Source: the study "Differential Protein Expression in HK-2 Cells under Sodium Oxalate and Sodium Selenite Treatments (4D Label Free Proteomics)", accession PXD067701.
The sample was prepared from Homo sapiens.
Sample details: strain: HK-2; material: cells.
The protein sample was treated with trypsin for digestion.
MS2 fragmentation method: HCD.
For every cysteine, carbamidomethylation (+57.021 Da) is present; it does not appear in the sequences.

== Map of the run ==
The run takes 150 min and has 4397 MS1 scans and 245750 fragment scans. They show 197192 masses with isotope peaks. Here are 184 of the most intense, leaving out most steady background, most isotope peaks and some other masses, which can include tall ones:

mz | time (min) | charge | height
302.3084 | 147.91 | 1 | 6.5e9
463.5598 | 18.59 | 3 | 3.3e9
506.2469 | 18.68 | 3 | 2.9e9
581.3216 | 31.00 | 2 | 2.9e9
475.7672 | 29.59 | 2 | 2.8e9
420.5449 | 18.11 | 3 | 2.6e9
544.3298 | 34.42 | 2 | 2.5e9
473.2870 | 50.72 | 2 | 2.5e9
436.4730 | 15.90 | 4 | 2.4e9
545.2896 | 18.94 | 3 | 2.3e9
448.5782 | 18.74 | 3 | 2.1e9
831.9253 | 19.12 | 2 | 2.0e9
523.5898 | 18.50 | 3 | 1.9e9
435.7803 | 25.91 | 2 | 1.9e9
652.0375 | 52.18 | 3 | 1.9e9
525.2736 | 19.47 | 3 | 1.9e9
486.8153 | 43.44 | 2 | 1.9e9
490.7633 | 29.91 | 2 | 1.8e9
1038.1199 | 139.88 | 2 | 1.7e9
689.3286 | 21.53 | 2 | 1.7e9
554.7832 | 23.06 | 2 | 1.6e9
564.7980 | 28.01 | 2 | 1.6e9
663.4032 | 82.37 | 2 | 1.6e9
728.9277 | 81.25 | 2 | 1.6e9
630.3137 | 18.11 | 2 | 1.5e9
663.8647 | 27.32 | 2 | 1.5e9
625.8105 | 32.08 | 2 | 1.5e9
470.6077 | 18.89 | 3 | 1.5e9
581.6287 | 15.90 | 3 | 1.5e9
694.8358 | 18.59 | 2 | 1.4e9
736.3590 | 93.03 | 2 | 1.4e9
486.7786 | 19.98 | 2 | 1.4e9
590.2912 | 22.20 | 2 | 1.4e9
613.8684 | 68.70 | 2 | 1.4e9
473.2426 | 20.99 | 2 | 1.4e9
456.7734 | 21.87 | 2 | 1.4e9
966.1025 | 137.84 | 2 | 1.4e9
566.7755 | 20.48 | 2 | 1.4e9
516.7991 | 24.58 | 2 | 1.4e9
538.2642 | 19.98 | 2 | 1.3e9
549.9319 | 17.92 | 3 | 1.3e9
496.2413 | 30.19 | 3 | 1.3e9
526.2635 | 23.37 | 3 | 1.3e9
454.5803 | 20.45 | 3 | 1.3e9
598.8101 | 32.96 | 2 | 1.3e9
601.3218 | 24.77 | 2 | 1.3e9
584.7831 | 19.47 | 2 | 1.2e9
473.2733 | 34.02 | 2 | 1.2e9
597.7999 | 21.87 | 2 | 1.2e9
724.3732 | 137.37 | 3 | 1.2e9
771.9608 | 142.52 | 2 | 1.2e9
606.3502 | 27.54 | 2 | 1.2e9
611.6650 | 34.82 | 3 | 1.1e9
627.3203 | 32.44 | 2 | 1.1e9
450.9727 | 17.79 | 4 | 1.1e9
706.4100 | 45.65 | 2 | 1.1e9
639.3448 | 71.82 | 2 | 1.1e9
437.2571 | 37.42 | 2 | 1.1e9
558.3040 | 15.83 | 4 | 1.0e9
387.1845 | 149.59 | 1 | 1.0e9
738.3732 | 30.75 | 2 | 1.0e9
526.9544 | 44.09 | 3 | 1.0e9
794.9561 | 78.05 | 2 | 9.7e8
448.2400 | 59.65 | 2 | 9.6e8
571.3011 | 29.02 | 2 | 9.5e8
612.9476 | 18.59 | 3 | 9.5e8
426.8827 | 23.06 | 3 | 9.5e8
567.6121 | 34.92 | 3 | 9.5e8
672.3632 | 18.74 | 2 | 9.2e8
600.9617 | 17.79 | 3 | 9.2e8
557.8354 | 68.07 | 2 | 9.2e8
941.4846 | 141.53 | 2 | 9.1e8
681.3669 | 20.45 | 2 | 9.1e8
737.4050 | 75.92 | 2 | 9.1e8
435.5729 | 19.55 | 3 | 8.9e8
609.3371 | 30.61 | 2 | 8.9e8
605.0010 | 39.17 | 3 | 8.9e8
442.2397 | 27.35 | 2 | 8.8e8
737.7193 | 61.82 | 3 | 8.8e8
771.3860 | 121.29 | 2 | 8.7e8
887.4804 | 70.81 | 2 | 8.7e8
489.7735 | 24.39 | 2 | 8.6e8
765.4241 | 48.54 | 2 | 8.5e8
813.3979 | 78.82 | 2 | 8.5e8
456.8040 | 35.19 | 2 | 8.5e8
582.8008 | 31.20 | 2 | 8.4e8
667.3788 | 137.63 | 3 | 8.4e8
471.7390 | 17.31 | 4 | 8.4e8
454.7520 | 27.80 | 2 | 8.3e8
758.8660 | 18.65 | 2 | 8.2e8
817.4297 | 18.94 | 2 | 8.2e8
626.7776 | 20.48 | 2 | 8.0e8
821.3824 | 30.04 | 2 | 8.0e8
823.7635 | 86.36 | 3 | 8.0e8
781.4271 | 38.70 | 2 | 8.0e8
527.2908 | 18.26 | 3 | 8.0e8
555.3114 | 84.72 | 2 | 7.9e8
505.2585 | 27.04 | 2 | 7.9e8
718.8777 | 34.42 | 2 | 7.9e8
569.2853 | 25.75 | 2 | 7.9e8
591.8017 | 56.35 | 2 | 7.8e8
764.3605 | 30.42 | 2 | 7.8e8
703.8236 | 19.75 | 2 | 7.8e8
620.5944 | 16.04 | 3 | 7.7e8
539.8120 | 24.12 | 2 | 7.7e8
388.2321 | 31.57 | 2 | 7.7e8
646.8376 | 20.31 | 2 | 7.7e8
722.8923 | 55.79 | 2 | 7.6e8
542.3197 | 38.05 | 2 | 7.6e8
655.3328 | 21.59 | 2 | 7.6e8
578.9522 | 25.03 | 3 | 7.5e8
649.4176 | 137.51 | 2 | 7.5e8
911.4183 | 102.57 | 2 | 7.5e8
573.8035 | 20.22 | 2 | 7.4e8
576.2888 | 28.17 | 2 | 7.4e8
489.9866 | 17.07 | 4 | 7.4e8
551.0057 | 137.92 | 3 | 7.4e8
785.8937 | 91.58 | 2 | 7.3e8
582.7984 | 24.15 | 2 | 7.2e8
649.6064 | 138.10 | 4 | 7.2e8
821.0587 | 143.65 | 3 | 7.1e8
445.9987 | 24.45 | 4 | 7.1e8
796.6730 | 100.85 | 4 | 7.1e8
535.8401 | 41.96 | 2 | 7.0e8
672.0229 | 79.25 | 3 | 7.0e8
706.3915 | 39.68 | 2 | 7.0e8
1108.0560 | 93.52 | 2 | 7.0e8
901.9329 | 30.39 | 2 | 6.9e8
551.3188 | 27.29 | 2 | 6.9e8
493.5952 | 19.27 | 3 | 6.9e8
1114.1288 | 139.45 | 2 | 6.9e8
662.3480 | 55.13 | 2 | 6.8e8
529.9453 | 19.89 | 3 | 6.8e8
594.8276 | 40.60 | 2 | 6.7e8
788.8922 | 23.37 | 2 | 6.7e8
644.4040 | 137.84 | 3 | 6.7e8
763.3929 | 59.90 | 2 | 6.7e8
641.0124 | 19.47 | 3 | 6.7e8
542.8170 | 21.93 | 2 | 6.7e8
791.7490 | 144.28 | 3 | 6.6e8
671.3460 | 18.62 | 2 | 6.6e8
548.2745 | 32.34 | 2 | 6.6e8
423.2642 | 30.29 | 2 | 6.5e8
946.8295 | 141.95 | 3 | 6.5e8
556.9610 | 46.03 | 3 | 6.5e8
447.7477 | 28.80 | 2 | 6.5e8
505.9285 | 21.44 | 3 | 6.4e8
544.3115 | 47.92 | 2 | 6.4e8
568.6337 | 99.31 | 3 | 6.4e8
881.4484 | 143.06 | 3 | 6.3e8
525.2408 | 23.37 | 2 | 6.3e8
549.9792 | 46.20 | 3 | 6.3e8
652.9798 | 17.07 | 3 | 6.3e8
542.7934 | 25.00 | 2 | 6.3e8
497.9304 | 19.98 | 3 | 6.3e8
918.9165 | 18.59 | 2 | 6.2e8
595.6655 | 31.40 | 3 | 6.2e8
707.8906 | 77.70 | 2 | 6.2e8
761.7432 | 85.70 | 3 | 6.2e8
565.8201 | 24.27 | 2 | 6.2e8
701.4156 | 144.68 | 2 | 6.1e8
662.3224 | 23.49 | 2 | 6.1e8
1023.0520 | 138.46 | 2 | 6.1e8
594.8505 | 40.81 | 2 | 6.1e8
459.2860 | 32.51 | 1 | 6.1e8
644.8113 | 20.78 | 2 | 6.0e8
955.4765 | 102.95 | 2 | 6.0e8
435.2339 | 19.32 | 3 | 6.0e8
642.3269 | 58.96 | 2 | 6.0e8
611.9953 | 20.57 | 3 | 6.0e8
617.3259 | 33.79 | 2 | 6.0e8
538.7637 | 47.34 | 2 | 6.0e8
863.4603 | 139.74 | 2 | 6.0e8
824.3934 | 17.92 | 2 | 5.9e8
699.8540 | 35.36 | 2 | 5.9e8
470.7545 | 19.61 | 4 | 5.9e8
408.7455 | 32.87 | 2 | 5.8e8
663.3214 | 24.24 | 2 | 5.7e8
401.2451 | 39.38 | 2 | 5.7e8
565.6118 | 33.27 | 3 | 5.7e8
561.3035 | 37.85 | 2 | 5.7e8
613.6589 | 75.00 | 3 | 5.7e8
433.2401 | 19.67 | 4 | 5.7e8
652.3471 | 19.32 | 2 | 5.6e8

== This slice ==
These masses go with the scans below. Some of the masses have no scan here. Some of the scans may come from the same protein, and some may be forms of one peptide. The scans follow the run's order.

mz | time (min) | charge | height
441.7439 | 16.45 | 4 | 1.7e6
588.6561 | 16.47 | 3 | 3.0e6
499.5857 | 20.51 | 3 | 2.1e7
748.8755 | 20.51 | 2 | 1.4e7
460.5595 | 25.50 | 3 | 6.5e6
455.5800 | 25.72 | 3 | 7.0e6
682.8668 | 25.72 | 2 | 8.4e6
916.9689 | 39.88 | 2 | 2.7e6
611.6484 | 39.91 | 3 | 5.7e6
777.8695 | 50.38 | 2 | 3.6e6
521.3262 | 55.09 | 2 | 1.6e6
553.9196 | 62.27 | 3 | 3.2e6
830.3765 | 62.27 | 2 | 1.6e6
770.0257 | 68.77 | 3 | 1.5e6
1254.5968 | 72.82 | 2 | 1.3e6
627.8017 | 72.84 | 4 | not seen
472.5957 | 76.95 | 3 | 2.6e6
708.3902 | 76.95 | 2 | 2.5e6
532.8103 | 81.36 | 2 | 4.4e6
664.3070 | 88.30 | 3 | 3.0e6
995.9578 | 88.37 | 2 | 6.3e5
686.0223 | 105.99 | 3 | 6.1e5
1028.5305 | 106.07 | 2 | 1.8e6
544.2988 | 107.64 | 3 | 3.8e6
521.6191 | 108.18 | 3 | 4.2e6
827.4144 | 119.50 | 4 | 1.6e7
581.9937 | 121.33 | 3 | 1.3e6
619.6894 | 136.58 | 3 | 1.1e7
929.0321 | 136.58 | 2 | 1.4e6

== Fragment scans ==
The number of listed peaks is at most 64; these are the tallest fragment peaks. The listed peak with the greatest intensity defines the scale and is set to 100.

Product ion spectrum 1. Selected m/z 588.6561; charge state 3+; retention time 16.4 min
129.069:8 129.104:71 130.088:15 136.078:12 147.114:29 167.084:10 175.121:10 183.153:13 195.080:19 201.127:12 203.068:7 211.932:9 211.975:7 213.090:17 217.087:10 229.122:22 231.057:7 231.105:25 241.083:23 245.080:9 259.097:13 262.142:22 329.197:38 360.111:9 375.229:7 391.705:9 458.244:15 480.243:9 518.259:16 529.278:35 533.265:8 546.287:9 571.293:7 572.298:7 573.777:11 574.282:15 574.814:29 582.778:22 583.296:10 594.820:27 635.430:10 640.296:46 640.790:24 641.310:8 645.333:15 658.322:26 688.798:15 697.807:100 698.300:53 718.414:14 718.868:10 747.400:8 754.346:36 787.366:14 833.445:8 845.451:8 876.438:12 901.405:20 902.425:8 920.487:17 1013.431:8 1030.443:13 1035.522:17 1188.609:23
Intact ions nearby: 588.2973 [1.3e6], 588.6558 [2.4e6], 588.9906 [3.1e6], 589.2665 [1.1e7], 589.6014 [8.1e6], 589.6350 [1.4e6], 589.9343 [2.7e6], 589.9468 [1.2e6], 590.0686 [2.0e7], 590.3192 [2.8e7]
Fragment matches:
175.121  y1
329.197  y3
458.244  y4
529.278  y5
658.322  y6
787.366  y7
901.405  y8
1030.443  y9
718.868  y13(2+)
129.104  b2(2+)
635.430  b6
1013.431  y9-NH3
Sequences that fit:
1) KKAPPLVENEEAEPGR (prob. 99%)
Source protein: PDZ domain-containing protein GIPC1 (GIPC1, O14908)

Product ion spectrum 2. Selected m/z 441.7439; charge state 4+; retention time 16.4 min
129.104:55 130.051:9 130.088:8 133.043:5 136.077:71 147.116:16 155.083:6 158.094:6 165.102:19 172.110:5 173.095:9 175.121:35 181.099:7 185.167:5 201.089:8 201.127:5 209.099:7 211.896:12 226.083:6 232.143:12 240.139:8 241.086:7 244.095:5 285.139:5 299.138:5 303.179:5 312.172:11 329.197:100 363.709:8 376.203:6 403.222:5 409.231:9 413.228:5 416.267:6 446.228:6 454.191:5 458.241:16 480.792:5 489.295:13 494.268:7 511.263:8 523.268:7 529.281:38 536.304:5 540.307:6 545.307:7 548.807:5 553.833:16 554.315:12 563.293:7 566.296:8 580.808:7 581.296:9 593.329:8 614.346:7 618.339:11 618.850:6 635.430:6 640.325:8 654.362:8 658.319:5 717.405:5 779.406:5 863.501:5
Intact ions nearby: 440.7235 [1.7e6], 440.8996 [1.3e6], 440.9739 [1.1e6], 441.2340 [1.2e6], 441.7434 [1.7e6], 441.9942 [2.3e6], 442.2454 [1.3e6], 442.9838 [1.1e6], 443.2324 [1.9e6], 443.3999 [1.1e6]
Same neutral mass as scan 1, at another charge and at about the same time. Shared peaks include that scan's b2(2+), b6, y1, y3, y4, y5 and y6.
Fragment matches:
175.121  y1
232.143  y2
329.197  y3
165.102  y3(2+)
458.241  y4
529.281  y5
658.319  y6
129.104  b2(2+)
635.430  b6
489.295  b9(2+)
618.339  b11(2+)
158.094  y1-NH3
312.172  y3-NH3
511.263  y5-H2O
545.307  b10-NH3(2+)
155.083  internal PG
173.095  internal EA-CO
201.089  internal EA
226.083  internal EN-H2O
244.095  internal EN
Sequences that fit:
1) KKAPPLVENEEAEPGR (prob. 99%)
Source protein: PDZ domain-containing protein GIPC1 (GIPC1, O14908)

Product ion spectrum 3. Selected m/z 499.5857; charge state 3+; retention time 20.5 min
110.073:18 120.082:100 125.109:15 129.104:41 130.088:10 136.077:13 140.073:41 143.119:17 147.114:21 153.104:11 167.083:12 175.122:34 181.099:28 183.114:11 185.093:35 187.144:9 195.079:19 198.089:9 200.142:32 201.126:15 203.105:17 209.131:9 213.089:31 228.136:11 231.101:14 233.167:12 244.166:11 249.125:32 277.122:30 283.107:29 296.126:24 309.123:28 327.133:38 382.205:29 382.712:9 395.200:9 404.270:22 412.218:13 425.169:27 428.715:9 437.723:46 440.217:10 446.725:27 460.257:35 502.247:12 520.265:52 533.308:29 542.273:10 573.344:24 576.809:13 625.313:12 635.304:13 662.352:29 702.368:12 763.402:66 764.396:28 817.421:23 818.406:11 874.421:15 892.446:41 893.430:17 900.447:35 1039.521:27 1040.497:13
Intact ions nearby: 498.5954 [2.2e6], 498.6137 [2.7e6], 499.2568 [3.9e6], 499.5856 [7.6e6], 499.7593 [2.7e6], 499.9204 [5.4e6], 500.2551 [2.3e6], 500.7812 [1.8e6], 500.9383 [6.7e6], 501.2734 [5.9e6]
Fragment matches:
147.114  y1
404.270  y3
533.308  y4
662.352  y5
763.402  y6
382.205  y6(2+)
892.446  y7
446.725  y7(2+)
1039.521  y8
520.265  y8(2+)
576.809  y9(2+)
231.101  b2
129.104  y1-H2O
130.088  y1-NH3
874.421  y7-H2O
437.723  y7-H2O(2+)
625.313  y10-NH3(2+)
213.089  b2-H2O
327.133  b3-H2O
440.217  b4-H2O
203.105  a2
200.142  internal NL-CO
228.136  internal NL
249.125  internal FE-CO
277.122  internal FE
120.082  immonium F
Sequences that fit:
1) ETNLFETEETRK (prob. 99%)
Source protein: Lysine--tRNA ligase (KARS1, Q15046)

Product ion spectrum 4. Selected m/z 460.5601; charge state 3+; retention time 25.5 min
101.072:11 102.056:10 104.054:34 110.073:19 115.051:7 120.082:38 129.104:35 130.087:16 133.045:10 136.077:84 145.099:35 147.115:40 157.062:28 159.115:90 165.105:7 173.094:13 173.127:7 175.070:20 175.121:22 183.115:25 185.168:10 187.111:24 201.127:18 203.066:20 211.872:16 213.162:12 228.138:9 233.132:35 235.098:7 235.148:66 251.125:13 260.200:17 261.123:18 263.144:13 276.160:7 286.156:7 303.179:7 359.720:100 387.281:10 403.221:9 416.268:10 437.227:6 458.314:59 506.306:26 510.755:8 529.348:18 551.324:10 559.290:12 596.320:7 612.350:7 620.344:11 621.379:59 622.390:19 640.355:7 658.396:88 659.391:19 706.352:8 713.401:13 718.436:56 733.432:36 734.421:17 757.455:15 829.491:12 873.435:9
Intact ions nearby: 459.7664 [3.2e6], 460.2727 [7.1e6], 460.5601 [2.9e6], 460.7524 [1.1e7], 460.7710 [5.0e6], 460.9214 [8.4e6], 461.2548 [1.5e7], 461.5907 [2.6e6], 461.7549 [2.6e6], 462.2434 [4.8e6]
Fragment matches:
147.115  y1
612.350  y5
713.401  y6
873.435  y7
510.755  y8(2+)
129.104  y1-H2O
130.087  y1-NH3
102.056  a1
201.127  a2
104.054  immonium M
110.073  immonium H
120.082  immonium F
133.045  immonium C(cam)
Sequences that fit:
1) EVMFCTLNTHK (prob. 85%)
Source protein: PDZ domain-containing protein GIPC1 (GIPC1, O14908)

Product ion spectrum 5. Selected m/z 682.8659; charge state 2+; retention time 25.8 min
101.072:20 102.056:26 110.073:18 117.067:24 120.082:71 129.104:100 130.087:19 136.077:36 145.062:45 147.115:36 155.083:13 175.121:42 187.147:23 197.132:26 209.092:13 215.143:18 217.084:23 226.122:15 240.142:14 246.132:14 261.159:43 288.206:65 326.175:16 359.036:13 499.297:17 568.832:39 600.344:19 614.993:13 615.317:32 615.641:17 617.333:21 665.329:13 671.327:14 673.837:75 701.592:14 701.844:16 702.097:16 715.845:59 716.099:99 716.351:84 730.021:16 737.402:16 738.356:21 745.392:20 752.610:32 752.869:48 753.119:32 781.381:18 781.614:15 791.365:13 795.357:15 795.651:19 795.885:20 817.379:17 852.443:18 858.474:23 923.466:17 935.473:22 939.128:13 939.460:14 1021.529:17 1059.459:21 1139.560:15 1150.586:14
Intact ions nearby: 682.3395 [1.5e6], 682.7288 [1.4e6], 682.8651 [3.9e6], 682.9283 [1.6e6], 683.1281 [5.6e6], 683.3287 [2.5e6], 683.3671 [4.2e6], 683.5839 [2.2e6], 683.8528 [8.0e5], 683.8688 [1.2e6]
Fragment matches:
147.115  y1
617.333  y5
745.392  y6
858.474  y7
1021.529  y8
1150.586  y9
215.143  b2
129.104  y1-H2O
130.087  y1-NH3
197.132  b2-H2O
326.175  b3-H2O
187.147  a2
101.072  immonium Q
102.056  immonium E
136.077  immonium Y
Sequences that fit:
1) LTEYLQNVEQK (prob. 95%)
Source protein: Kinesin-1 heavy chain (KIF5B, P33176)

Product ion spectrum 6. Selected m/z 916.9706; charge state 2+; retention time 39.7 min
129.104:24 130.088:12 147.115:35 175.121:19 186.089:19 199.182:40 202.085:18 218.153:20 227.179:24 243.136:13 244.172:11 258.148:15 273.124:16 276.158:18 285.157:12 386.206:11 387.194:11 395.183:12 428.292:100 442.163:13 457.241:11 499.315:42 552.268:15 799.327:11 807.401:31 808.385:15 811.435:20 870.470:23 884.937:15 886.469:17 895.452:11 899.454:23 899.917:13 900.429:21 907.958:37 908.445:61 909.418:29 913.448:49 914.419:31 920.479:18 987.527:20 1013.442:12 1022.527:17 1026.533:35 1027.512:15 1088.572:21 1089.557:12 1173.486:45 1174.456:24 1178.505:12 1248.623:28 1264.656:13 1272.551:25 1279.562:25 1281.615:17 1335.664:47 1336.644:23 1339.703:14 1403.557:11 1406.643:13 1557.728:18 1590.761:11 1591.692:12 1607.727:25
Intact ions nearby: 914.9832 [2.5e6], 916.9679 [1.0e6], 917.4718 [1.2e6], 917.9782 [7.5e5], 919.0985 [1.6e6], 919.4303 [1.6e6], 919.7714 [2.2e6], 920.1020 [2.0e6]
Fragment matches:
147.115  y1
276.158  y2
552.268  y4
807.401  y7
920.479  y8
913.448  b9
1026.533  b10
129.104  y1-H2O
130.088  y1-NH3
258.148  y2-H2O
387.194  y3-H2O
895.452  b9-H2O
907.958  precursor-H2O(2+)
908.445  precursor-NH3(2+)
Sequences that fit:
1) SRGPATVEDLPSAFEEK (prob. 90%)
Source protein: PDZ domain-containing protein GIPC1 (GIPC1, O14908)

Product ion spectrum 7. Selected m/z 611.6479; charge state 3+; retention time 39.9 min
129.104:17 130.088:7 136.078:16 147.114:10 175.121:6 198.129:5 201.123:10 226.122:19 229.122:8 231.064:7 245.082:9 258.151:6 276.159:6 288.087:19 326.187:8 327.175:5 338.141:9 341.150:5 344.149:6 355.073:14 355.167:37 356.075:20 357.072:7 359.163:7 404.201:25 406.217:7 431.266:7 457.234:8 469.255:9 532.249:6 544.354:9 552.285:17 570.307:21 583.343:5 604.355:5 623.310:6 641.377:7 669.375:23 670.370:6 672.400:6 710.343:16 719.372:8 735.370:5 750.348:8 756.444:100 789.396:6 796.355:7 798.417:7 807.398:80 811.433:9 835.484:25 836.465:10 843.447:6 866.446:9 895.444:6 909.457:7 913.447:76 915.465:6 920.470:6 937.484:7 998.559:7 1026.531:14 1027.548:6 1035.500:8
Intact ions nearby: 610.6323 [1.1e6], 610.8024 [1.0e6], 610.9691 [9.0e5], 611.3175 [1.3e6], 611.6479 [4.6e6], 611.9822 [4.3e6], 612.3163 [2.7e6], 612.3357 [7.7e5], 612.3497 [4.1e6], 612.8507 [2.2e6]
Same neutral mass as scan 6, in a different charge state and at about the same time. Recurring here: scan 6's b9, b10, y1, y2 and y7.
Fragment matches:
147.114  y1
276.159  y2
623.310  y5
710.343  y6
807.398  y7
404.201  y7(2+)
469.255  b5
570.307  b6
669.375  b7
798.417  b8
913.447  b9
1026.531  b10
129.104  y1-H2O
130.088  y1-NH3
326.187  b7-H2O(2+)
641.377  a7
201.123  internal TV
226.122  internal GPA
229.122  internal VE
245.082  internal ED
344.149  internal VED
457.234  internal VEDL
532.249  internal PSAFE
Sequences that fit:
1) SRGPATVEDLPSAFEEK (prob. 99%)
Source protein: PDZ domain-containing protein GIPC1 (GIPC1, O14908)

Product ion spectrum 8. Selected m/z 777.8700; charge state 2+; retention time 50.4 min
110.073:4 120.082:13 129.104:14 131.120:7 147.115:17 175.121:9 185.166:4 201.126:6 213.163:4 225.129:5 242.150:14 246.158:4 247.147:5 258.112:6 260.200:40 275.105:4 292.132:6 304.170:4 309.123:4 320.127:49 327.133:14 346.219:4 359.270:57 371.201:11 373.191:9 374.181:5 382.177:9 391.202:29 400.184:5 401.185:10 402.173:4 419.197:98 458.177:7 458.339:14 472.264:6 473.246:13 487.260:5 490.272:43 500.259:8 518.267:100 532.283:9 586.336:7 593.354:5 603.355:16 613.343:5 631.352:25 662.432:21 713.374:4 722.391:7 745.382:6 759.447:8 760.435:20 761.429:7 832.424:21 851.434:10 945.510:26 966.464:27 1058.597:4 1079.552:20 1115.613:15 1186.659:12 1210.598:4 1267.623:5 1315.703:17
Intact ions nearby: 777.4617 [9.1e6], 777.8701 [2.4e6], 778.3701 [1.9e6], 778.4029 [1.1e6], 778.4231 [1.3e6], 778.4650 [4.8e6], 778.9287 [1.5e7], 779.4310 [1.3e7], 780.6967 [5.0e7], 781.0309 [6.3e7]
Fragment matches:
175.121  y1
246.158  y2
593.354  y5
722.391  y6
851.434  y7
966.464  y8
1079.552  y9
1210.598  y10
1267.623  y11
327.133  b4-H2O
458.177  b5-H2O
120.082  immonium F
Sequences that fit:
1) EGTGMIDEEFTVAR (prob. 90%)
Source protein: Kinesin-1 heavy chain (KIF5B, P33176)

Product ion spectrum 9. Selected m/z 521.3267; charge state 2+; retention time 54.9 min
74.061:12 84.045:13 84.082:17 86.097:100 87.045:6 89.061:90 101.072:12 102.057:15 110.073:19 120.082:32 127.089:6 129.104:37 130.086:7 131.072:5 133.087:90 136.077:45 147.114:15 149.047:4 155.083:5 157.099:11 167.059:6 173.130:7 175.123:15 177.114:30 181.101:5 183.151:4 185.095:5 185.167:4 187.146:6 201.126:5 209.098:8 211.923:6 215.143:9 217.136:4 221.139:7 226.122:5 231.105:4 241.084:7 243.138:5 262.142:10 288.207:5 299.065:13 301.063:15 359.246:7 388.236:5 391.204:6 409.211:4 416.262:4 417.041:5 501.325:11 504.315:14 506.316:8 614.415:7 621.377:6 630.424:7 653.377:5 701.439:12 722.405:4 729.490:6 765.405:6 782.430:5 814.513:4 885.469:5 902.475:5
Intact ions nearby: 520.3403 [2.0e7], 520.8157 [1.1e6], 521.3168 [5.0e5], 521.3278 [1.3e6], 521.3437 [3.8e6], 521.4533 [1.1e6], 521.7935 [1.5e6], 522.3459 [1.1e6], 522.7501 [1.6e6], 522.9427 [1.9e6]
Fragment matches:
147.114  y1
782.430  b7
129.104  y1-H2O
130.086  y1-NH3
765.405  b7-NH3
84.045  immonium E-H2O
84.082  immonium K-NH3
86.097  immonium L/I
Sequences that fit:
1) KINSLPEIK (prob. 55%)
Source protein: E3 ubiquitin-protein ligase RNF139 (RNF139, Q8WU17), if the peptide is right

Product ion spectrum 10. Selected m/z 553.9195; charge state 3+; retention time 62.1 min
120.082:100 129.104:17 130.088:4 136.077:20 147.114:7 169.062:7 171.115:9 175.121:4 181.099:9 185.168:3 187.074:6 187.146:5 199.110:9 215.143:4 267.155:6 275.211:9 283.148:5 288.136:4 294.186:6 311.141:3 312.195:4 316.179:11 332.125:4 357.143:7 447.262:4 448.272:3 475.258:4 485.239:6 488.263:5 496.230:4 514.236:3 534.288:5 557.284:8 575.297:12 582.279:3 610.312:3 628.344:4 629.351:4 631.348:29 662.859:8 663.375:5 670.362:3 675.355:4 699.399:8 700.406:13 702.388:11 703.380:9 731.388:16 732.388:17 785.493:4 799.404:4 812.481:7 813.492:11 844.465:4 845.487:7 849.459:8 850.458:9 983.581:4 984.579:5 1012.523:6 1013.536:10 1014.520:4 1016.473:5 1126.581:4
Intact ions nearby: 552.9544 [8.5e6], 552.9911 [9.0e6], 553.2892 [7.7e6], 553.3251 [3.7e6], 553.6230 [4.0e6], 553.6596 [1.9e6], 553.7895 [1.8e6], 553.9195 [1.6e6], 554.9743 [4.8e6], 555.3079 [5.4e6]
Fragment matches:
175.121  y1
557.284  y5
670.362  y6
799.404  y7
1016.473  y9
582.279  y10(2+)
332.125  b3-H2O
120.082  immonium F
Sequences that fit:
1) DSFFFGCELSGHTR (prob. 70%)
Source protein: Nucleoplasmin-3 (NPM3, O75607), if the peptide is right

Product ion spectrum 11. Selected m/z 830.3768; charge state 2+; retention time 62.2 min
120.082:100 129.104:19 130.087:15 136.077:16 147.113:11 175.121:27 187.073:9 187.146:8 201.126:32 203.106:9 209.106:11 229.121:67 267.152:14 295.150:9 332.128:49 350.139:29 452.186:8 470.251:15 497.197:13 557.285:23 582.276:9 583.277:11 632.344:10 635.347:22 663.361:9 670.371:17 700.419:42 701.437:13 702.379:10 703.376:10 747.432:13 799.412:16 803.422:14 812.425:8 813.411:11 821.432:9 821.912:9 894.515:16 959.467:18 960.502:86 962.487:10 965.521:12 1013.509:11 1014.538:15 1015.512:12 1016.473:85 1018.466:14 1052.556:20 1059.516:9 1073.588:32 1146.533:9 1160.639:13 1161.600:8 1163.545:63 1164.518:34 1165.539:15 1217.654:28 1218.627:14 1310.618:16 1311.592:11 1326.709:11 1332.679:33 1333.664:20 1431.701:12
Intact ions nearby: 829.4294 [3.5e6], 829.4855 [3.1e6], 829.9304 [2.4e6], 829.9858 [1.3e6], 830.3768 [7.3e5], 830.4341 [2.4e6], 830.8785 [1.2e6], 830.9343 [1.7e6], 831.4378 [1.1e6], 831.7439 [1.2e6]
Fragment matches:
175.121  y1
470.251  y4
557.285  y5
670.371  y6
799.412  y7
1016.473  y9
1163.545  y10
582.276  y10(2+)
1310.618  y11
350.139  b3
497.197  b4
1146.533  y10-NH3
332.128  b3-H2O
120.082  immonium F
Sequences that fit:
1) DSFFFGCELSGHTR (prob. 99%)
Source protein: Nucleoplasmin-3 (NPM3, O75607)

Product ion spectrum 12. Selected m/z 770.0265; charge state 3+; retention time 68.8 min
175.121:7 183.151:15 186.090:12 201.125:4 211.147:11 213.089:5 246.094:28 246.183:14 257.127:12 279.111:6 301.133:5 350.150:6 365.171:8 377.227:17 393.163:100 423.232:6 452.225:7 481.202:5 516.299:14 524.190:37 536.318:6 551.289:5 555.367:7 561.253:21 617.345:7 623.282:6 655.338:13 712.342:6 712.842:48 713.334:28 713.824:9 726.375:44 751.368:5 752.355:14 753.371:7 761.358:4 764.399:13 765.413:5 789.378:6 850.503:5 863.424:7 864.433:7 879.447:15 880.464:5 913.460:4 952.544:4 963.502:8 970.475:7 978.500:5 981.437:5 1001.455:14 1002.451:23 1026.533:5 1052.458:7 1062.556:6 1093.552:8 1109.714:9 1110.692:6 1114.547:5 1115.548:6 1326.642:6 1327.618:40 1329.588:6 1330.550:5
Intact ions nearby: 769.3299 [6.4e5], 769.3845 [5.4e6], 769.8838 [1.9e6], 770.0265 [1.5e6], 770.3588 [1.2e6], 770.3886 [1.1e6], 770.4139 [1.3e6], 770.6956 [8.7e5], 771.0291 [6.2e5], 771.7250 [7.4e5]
Fragment matches:
175.121  y1
516.299  y4
617.345  y5
879.447  y7
1093.552  y9
301.133  b2
1052.458  b10
1330.550  b12
Sequences that fit:
1) YHPDGPEGQAYDVDFTPPFR (prob. 98%)
Source protein: Lysine--tRNA ligase (KARS1, Q15046)

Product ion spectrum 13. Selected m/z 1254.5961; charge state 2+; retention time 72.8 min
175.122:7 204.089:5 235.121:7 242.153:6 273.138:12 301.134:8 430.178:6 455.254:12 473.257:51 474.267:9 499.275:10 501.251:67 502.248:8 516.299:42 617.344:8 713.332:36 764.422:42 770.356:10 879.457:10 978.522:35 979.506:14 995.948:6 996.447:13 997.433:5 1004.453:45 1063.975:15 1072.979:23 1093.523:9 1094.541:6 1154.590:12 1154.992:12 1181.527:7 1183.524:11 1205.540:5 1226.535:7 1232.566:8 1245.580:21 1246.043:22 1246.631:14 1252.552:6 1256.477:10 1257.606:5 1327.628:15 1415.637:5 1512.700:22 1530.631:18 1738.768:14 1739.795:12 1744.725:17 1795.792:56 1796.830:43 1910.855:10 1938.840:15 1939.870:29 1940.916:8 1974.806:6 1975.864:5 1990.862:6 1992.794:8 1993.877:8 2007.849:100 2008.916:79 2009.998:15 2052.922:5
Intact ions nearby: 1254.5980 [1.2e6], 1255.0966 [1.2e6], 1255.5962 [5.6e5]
Against scan 12, the neutral mass is about 200.12 Da heavier. The peaks in common include that scan's y1, y4 and y5. Moved by the same mass: scan 12's b2 to 501.251 (b4 here), b10 to 1252.552 (b12 here).
Fragment matches:
175.122  y1
516.299  y4
617.344  y5
764.422  y6
978.522  y8
1093.523  y9
1327.628  y11
1512.700  y13
1910.855  y17
1004.453  y18(2+)
1072.979  y19(2+)
501.251  b4
713.332  b6
770.356  b7
996.447  b9
1181.527  b11
1252.552  b12
1415.637  b13
1530.631  b14
1744.725  b16
499.275  y4-NH3
1990.862  y18-NH3
995.948  y18-NH3(2+)
1063.975  y19-H2O(2+)
1975.864  b18-NH3
473.257  a4
1245.580  precursor-H2O(2+)
1246.043  precursor-NH3(2+)
235.121  internal HP
273.138  internal YH-CO
301.134  internal YH
Sequences that fit:
1) VTYHPDGPEGQAYDVDFTPPFR (prob. 99%)
Source protein: Lysine--tRNA ligase (KARS1, Q15046)

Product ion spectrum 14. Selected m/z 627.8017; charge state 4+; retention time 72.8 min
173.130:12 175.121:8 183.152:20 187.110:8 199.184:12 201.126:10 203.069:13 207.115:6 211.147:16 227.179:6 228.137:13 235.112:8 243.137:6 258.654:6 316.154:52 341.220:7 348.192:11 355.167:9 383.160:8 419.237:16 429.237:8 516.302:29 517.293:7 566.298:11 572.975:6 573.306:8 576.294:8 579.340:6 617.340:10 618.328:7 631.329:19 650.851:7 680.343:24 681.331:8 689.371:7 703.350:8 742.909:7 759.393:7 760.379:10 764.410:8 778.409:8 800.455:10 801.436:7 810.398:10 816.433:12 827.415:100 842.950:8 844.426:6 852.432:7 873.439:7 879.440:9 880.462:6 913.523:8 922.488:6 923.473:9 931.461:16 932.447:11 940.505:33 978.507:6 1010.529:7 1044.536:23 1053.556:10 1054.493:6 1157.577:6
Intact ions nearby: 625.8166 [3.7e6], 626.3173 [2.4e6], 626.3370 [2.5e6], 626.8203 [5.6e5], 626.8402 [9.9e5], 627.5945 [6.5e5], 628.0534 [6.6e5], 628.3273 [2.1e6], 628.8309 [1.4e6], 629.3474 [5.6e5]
The same neutral mass as scan 13, at another charge and at about the same time. Recurring here: scan 13's y1, y4, y5, y6 and y8.
Fragment matches:
175.121  y1
419.237  y3
516.302  y4
258.654  y4(2+)
617.340  y5
764.410  y6
879.440  y7
978.507  y8
201.126  b2
173.130  a2
Sequences that fit:
1) VTYHPDGPEGQAYDVDFTPPFR (prob. 90%)
Source protein: Lysine--tRNA ligase (KARS1, Q15046)

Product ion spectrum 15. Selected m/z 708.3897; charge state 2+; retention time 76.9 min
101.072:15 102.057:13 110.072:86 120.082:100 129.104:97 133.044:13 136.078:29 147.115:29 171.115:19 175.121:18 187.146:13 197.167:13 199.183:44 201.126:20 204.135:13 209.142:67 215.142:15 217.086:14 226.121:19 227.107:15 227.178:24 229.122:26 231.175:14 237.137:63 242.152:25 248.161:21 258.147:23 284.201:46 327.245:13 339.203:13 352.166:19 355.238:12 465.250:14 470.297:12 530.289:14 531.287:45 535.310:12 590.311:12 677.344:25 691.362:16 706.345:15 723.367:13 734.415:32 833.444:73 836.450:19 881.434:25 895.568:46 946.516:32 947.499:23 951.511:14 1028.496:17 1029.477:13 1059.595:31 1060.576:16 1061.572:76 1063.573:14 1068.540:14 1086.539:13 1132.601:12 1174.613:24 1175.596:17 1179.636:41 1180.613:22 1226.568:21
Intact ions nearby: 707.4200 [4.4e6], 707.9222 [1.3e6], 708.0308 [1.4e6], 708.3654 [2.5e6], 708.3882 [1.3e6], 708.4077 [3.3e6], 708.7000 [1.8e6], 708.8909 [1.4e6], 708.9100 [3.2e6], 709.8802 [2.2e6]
Fragment matches:
147.115  y1
951.511  y8
1179.636  y10
590.311  y10(2+)
237.137  b2
352.166  b3
465.250  b4
881.434  b8
1028.496  b9
129.104  y1-H2O
258.147  y2-NH3
209.142  a2
101.072  immonium Q
110.072  immonium H
120.082  immonium F
Sequences that fit:
1) HVDISLTDFIQK (prob. 98%)
Source protein: Lysine--tRNA ligase (KARS1, Q15046)

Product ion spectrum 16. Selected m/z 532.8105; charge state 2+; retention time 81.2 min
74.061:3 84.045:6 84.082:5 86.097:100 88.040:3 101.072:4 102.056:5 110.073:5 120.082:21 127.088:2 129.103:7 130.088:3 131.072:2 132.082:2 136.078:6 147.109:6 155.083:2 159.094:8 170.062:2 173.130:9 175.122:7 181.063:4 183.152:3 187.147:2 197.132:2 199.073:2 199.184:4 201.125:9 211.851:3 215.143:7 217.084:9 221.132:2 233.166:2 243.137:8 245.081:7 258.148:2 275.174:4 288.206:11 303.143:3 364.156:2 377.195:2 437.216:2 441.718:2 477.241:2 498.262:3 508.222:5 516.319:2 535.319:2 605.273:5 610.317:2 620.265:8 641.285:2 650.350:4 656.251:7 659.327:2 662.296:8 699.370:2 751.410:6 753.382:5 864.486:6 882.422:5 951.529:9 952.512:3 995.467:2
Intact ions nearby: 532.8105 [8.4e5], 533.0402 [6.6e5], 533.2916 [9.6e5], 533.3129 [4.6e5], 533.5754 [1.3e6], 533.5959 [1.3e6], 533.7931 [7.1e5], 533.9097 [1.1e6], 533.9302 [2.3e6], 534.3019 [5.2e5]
Fragment matches:
275.174  y2
535.319  y4
650.350  y5
751.410  y6
864.486  y7
951.529  y8
201.125  b2
129.103  y1-H2O
130.088  y1-NH3
258.148  y2-NH3
659.327  b6-H2O
173.130  a2
187.147  internal LT-CO
197.132  internal LT-H2O
199.073  internal TD-H2O
215.143  internal LT
217.084  internal TD
364.156  internal TDF
477.241  internal LTDF
74.061  immonium T
84.045  immonium Q-NH3
84.082  immonium K-NH3
86.097  immonium L/I
88.040  immonium D
101.072  immonium Q
120.082  immonium F
Sequences that fit:
1) ISLTDFIQK (prob. 99%)
Source protein: Lysine--tRNA ligase (KARS1, Q15046)

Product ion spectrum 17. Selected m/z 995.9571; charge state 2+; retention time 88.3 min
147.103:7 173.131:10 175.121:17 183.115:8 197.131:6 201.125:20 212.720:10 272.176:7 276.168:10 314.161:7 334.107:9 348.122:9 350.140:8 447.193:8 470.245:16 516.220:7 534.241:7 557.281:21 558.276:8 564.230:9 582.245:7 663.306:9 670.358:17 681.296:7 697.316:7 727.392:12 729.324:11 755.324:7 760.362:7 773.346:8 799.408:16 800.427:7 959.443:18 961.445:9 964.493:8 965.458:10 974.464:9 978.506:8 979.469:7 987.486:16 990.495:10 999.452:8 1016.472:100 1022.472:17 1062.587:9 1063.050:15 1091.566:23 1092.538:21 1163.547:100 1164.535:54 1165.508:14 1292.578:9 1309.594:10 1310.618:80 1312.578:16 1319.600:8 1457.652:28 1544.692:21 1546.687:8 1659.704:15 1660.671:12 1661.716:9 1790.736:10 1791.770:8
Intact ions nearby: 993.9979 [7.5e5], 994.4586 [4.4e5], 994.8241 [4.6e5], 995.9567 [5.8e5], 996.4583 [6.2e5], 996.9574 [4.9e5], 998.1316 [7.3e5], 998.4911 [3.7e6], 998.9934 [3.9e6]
Compared with scan 11, the neutral mass is about 331.16 Da heavier. The peaks in common include scan 11's y1, y4, y5, y6, y7, y9, y10 and y11. Shifted by that mass: that scan's b3 to 681.296 (b6 here).
Fragment matches:
175.121  y1
276.168  y2
470.245  y4
557.281  y5
670.358  y6
799.408  y7
959.443  y8
1016.472  y9
1163.547  y10
1310.618  y11
1457.652  y12
729.324  y12(2+)
1544.692  y13
1659.704  y14
1790.736  y15
201.125  b2
447.193  b4
681.296  b6
1292.578  y11-H2O
183.115  b2-H2O
516.220  b5-H2O
173.131  a2
334.107  internal MDS
348.122  internal TMD
Sequences that fit:
1) VTMDSFFFGCELSGHTR (prob. 99%)
Source protein: Nucleoplasmin-3 (NPM3, O75607)

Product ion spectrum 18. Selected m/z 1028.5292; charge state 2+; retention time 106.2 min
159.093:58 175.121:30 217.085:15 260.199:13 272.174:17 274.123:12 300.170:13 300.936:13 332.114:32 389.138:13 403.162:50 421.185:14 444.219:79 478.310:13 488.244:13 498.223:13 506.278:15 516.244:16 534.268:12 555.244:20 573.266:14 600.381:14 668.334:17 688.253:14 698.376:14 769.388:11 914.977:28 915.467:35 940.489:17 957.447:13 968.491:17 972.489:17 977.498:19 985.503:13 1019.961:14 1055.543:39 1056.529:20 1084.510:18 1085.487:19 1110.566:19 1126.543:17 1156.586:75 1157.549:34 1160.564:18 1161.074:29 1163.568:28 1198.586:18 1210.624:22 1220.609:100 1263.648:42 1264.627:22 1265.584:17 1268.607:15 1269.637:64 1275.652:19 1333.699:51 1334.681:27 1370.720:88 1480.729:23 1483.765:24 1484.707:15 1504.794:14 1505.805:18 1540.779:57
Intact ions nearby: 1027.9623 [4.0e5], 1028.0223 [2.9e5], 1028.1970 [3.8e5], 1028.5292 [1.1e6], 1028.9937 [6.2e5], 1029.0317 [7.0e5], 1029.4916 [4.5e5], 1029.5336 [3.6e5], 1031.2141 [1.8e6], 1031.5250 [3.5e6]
Fragment matches:
260.199  y2
478.310  y4
698.376  y6
940.489  y9
1055.543  y10
1156.586  y11
1269.637  y12
1370.720  y13
1483.765  y14
1540.779  y15
217.085  b2
332.114  b3
516.244  b5
573.266  b6
498.223  b5-H2O
555.244  b6-H2O
668.334  b7-H2O
769.388  b8-H2O
Sequences that fit:
1) SEDALGLTITDNGAGYAFIK (prob. 99%)
Source protein: PDZ domain-containing protein GIPC1 (GIPC1, O14908)

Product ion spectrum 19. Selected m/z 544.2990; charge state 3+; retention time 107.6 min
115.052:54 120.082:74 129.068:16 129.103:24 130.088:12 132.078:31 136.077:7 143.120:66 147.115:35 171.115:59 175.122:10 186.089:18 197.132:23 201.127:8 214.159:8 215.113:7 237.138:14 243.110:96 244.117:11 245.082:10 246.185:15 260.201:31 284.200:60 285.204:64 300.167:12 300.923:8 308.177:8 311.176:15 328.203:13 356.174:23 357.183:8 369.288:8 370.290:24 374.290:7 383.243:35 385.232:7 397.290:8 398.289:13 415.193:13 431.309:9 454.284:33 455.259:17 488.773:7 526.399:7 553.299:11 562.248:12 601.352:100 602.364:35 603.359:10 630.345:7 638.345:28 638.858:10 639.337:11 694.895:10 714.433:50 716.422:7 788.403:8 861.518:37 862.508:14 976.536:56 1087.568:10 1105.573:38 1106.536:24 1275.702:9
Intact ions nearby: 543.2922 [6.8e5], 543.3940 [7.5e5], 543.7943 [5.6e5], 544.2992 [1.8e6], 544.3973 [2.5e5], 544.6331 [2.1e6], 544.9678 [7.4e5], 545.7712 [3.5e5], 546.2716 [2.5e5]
Fragment matches:
147.115  y1
246.185  y2
383.243  y3
454.284  y4
601.352  y5
714.433  y6
861.518  y7
976.536  y8
488.773  y8(2+)
1105.573  y9
553.299  y9(2+)
1275.702  y11
638.345  y11(2+)
694.895  y12(2+)
115.052  b2
243.110  b3
129.103  y1-H2O
130.088  y1-NH3
1087.568  y9-H2O
215.113  a3
143.120  internal IG-CO
171.115  internal IG
186.089  internal GQ
237.138  internal HV
284.200  internal IGL
308.177  internal AHV
356.174  internal FAH
120.082  immonium F
Sequences that fit:
1) GGQIGLEDFIFAHVK (prob. 60%)
2) GGQLGLEDFIFAHVK (prob. 40%)
I/L variants: identical fragment masses.
Source protein: PDZ domain-containing protein GIPC1 (GIPC1, O14908) (or a close relative)

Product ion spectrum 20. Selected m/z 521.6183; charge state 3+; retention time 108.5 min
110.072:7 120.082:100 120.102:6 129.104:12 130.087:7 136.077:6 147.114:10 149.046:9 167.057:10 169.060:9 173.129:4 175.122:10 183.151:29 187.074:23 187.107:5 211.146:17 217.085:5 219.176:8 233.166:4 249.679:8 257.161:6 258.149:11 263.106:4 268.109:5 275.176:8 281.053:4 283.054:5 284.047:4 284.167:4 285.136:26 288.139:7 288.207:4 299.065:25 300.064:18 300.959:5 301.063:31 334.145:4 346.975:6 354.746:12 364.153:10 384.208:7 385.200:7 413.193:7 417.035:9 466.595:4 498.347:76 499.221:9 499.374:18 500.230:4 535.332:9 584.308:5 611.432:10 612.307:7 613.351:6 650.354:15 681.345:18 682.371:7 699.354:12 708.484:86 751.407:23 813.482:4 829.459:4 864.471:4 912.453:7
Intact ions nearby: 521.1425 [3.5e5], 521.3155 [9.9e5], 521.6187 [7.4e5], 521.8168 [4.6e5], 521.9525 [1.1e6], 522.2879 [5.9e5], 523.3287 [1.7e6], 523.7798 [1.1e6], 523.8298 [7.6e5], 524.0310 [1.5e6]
Relative to scan 15, the neutral mass is about 147.07 Da heavier. The peaks in common include that scan's y1. Shifted by that mass: that scan's b2 to 384.208 (b3 here), b4 to 612.307 (b5 here).
Fragment matches:
147.114  y1
275.176  y2
535.332  y4
650.354  y5
751.407  y6
864.471  y7
285.136  b2
384.208  b3
499.221  b4
612.307  b5
699.354  b6
129.104  y1-H2O
130.087  y1-NH3
257.161  y2-H2O
258.149  y2-NH3
681.345  b6-H2O
364.153  internal TDF
110.072  immonium H
120.082  immonium F
Sequences that fit:
1) FHVDISLTDFIQK (prob. 99%)
Source protein: Lysine--tRNA ligase (KARS1, Q15046)

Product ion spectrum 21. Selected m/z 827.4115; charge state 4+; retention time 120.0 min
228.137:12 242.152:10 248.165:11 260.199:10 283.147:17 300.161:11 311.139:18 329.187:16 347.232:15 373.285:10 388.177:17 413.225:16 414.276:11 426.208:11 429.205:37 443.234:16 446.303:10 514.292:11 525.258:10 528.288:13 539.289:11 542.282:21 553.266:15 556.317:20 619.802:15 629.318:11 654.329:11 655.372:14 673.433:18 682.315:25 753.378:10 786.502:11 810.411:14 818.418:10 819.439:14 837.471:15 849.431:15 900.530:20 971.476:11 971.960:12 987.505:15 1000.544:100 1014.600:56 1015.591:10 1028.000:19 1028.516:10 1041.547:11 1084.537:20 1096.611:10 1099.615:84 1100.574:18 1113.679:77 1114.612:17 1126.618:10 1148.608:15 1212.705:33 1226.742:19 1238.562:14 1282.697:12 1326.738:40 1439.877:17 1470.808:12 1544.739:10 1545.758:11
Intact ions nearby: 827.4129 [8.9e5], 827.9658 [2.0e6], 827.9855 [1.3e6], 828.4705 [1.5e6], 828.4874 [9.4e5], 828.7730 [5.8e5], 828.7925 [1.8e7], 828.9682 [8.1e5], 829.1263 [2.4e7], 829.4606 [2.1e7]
Fragment matches: no assignments
Sequences that fit: not identified

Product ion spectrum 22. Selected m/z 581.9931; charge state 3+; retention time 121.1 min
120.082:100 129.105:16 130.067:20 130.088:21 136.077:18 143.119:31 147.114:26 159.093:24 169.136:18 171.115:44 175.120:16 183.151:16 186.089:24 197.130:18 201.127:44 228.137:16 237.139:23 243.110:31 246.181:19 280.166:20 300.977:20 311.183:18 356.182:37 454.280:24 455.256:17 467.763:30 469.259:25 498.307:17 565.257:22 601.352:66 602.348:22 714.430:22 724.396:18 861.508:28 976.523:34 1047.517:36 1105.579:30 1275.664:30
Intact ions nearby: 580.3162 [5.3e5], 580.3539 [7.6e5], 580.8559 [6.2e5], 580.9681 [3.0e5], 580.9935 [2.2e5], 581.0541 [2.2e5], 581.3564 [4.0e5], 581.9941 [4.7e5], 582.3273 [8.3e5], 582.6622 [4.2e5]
Fragment matches:
147.114  y1
246.181  y2
454.280  y4
601.352  y5
714.430  y6
861.508  y7
976.523  y8
1105.579  y9
1275.664  y11
171.115  b2
228.137  b3
129.105  y1-H2O
130.088  y1-NH3
143.119  a2
186.089  internal GQ
243.110  internal GGQ
469.259  internal IFAH
120.082  immonium F
Sequences that fit:
1) LGGQIGLEDFIFAHVK (prob. 60%)
2) LGGQLGLEDFIFAHVK (prob. 40%)
I/L variants: identical fragment masses.
Source protein: PDZ domain-containing protein GIPC1 (GIPC1, O14908) (or a close relative)

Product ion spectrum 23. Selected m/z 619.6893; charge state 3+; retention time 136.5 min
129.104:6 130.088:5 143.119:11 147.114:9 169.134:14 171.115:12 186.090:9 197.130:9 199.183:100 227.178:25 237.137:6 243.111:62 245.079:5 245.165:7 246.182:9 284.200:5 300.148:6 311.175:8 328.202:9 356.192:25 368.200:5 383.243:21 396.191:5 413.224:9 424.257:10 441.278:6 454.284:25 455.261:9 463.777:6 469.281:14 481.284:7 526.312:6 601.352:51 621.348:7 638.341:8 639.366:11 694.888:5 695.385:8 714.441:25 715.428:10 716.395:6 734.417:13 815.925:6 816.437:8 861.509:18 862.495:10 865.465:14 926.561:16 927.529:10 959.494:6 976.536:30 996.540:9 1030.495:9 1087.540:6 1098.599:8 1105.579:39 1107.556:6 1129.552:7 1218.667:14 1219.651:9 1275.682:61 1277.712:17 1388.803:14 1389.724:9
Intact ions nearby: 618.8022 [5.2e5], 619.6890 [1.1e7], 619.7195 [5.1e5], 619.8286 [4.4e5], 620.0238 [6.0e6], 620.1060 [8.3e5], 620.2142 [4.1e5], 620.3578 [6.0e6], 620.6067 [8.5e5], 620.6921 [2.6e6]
Fragment matches:
147.114  y1
246.182  y2
383.243  y3
454.284  y4
601.352  y5
714.441  y6
861.509  y7
976.536  y8
1105.579  y9
1218.667  y10
1275.682  y11
638.341  y11(2+)
694.888  y12(2+)
227.178  b2
284.200  b3
469.281  b5
996.540  b10
129.104  y1-H2O
130.088  y1-NH3
959.494  y8-NH3
199.183  a2
143.119  internal LG-CO
171.115  internal LG
186.090  internal GQ
237.137  internal HV
243.111  internal GGQ
245.079  internal ED
695.385  y12(2+) 13C
Sequences that fit:
1) LLGGQIGLEDFIFAHVK (prob. 98%)
Source protein: PDZ domain-containing protein GIPC1 (GIPC1, O14908) (or a close relative)

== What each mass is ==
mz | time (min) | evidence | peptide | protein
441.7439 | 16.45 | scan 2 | KKAPPLVENEEAEPGR | GIPC1
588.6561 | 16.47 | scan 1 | KKAPPLVENEEAEPGR | GIPC1
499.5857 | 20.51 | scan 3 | ETNLFETEETRK | KARS1
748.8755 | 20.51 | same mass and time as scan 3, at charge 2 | ETNLFETEETRK | KARS1
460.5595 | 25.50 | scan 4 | EVMFCTLNTHK | GIPC1
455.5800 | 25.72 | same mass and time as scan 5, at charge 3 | LTEYLQNVEQK | KIF5B
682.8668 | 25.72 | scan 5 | LTEYLQNVEQK | KIF5B
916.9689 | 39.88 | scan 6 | SRGPATVEDLPSAFEEK | GIPC1
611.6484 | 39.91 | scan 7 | SRGPATVEDLPSAFEEK | GIPC1
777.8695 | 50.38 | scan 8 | EGTGMIDEEFTVAR | KIF5B
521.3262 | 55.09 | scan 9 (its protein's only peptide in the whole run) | KINSLPEIK (uncertain) | RNF139, if the peptide is right (rests on one peptide)
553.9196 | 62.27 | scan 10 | DSFFFGCELSGHTR (uncertain) | NPM3, if the peptide is right
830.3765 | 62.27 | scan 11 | DSFFFGCELSGHTR | NPM3
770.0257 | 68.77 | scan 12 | YHPDGPEGQAYDVDFTPPFR | KARS1
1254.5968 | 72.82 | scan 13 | VTYHPDGPEGQAYDVDFTPPFR | KARS1
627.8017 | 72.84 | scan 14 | VTYHPDGPEGQAYDVDFTPPFR | KARS1
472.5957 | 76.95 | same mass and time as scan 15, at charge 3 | HVDISLTDFIQK | KARS1
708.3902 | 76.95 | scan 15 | HVDISLTDFIQK | KARS1
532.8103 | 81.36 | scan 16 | ISLTDFIQK | KARS1
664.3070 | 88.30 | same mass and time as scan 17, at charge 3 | VTMDSFFFGCELSGHTR | NPM3
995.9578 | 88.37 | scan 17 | VTMDSFFFGCELSGHTR | NPM3
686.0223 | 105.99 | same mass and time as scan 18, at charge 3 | SEDALGLTITDNGAGYAFIK | GIPC1
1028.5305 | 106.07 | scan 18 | SEDALGLTITDNGAGYAFIK | GIPC1
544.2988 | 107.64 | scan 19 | GGQIGLEDFIFAHVK (I or L uncertain) | GIPC1 (or a close relative)
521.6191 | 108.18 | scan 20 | FHVDISLTDFIQK | KARS1
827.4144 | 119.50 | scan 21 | unknown | -
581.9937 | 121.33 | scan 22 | LGGQIGLEDFIFAHVK (I or L uncertain) | GIPC1 (or a close relative)
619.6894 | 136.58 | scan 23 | LLGGQIGLEDFIFAHVK | GIPC1 (or a close relative)
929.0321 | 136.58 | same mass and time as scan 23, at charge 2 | LLGGQIGLEDFIFAHVK | GIPC1 (or a close relative)

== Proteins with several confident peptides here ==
- Scans 1, 2, 4, 6, 7, 18, 19, 22 and 23: 7 peptides of PDZ domain-containing protein GIPC1 (GIPC1, O14908). These scans cover residues 9-24, 96-106, 112-128, 139-158 and 247-263 of its 333 residues. 3 of the peptides could also come from a close relative.
- Scans 3, 12, 13, 14, 15, 16 and 20: 6 peptides of Lysine--tRNA ligase (KARS1, Q15046). These scans cover residues 99-111, 371-392 and 410-421 of its 597 residues.
- Scans 5 and 8: 2 peptides of Kinesin-1 heavy chain (KIF5B, P33176). These scans cover residues 578-591 and 646-656 of its 963 residues.
- Scans 11 and 17: 2 peptides of Nucleoplasmin-3 (NPM3, O75607). These scans cover residues 32-48 of its 178 residues. Scan 10 may belong here too.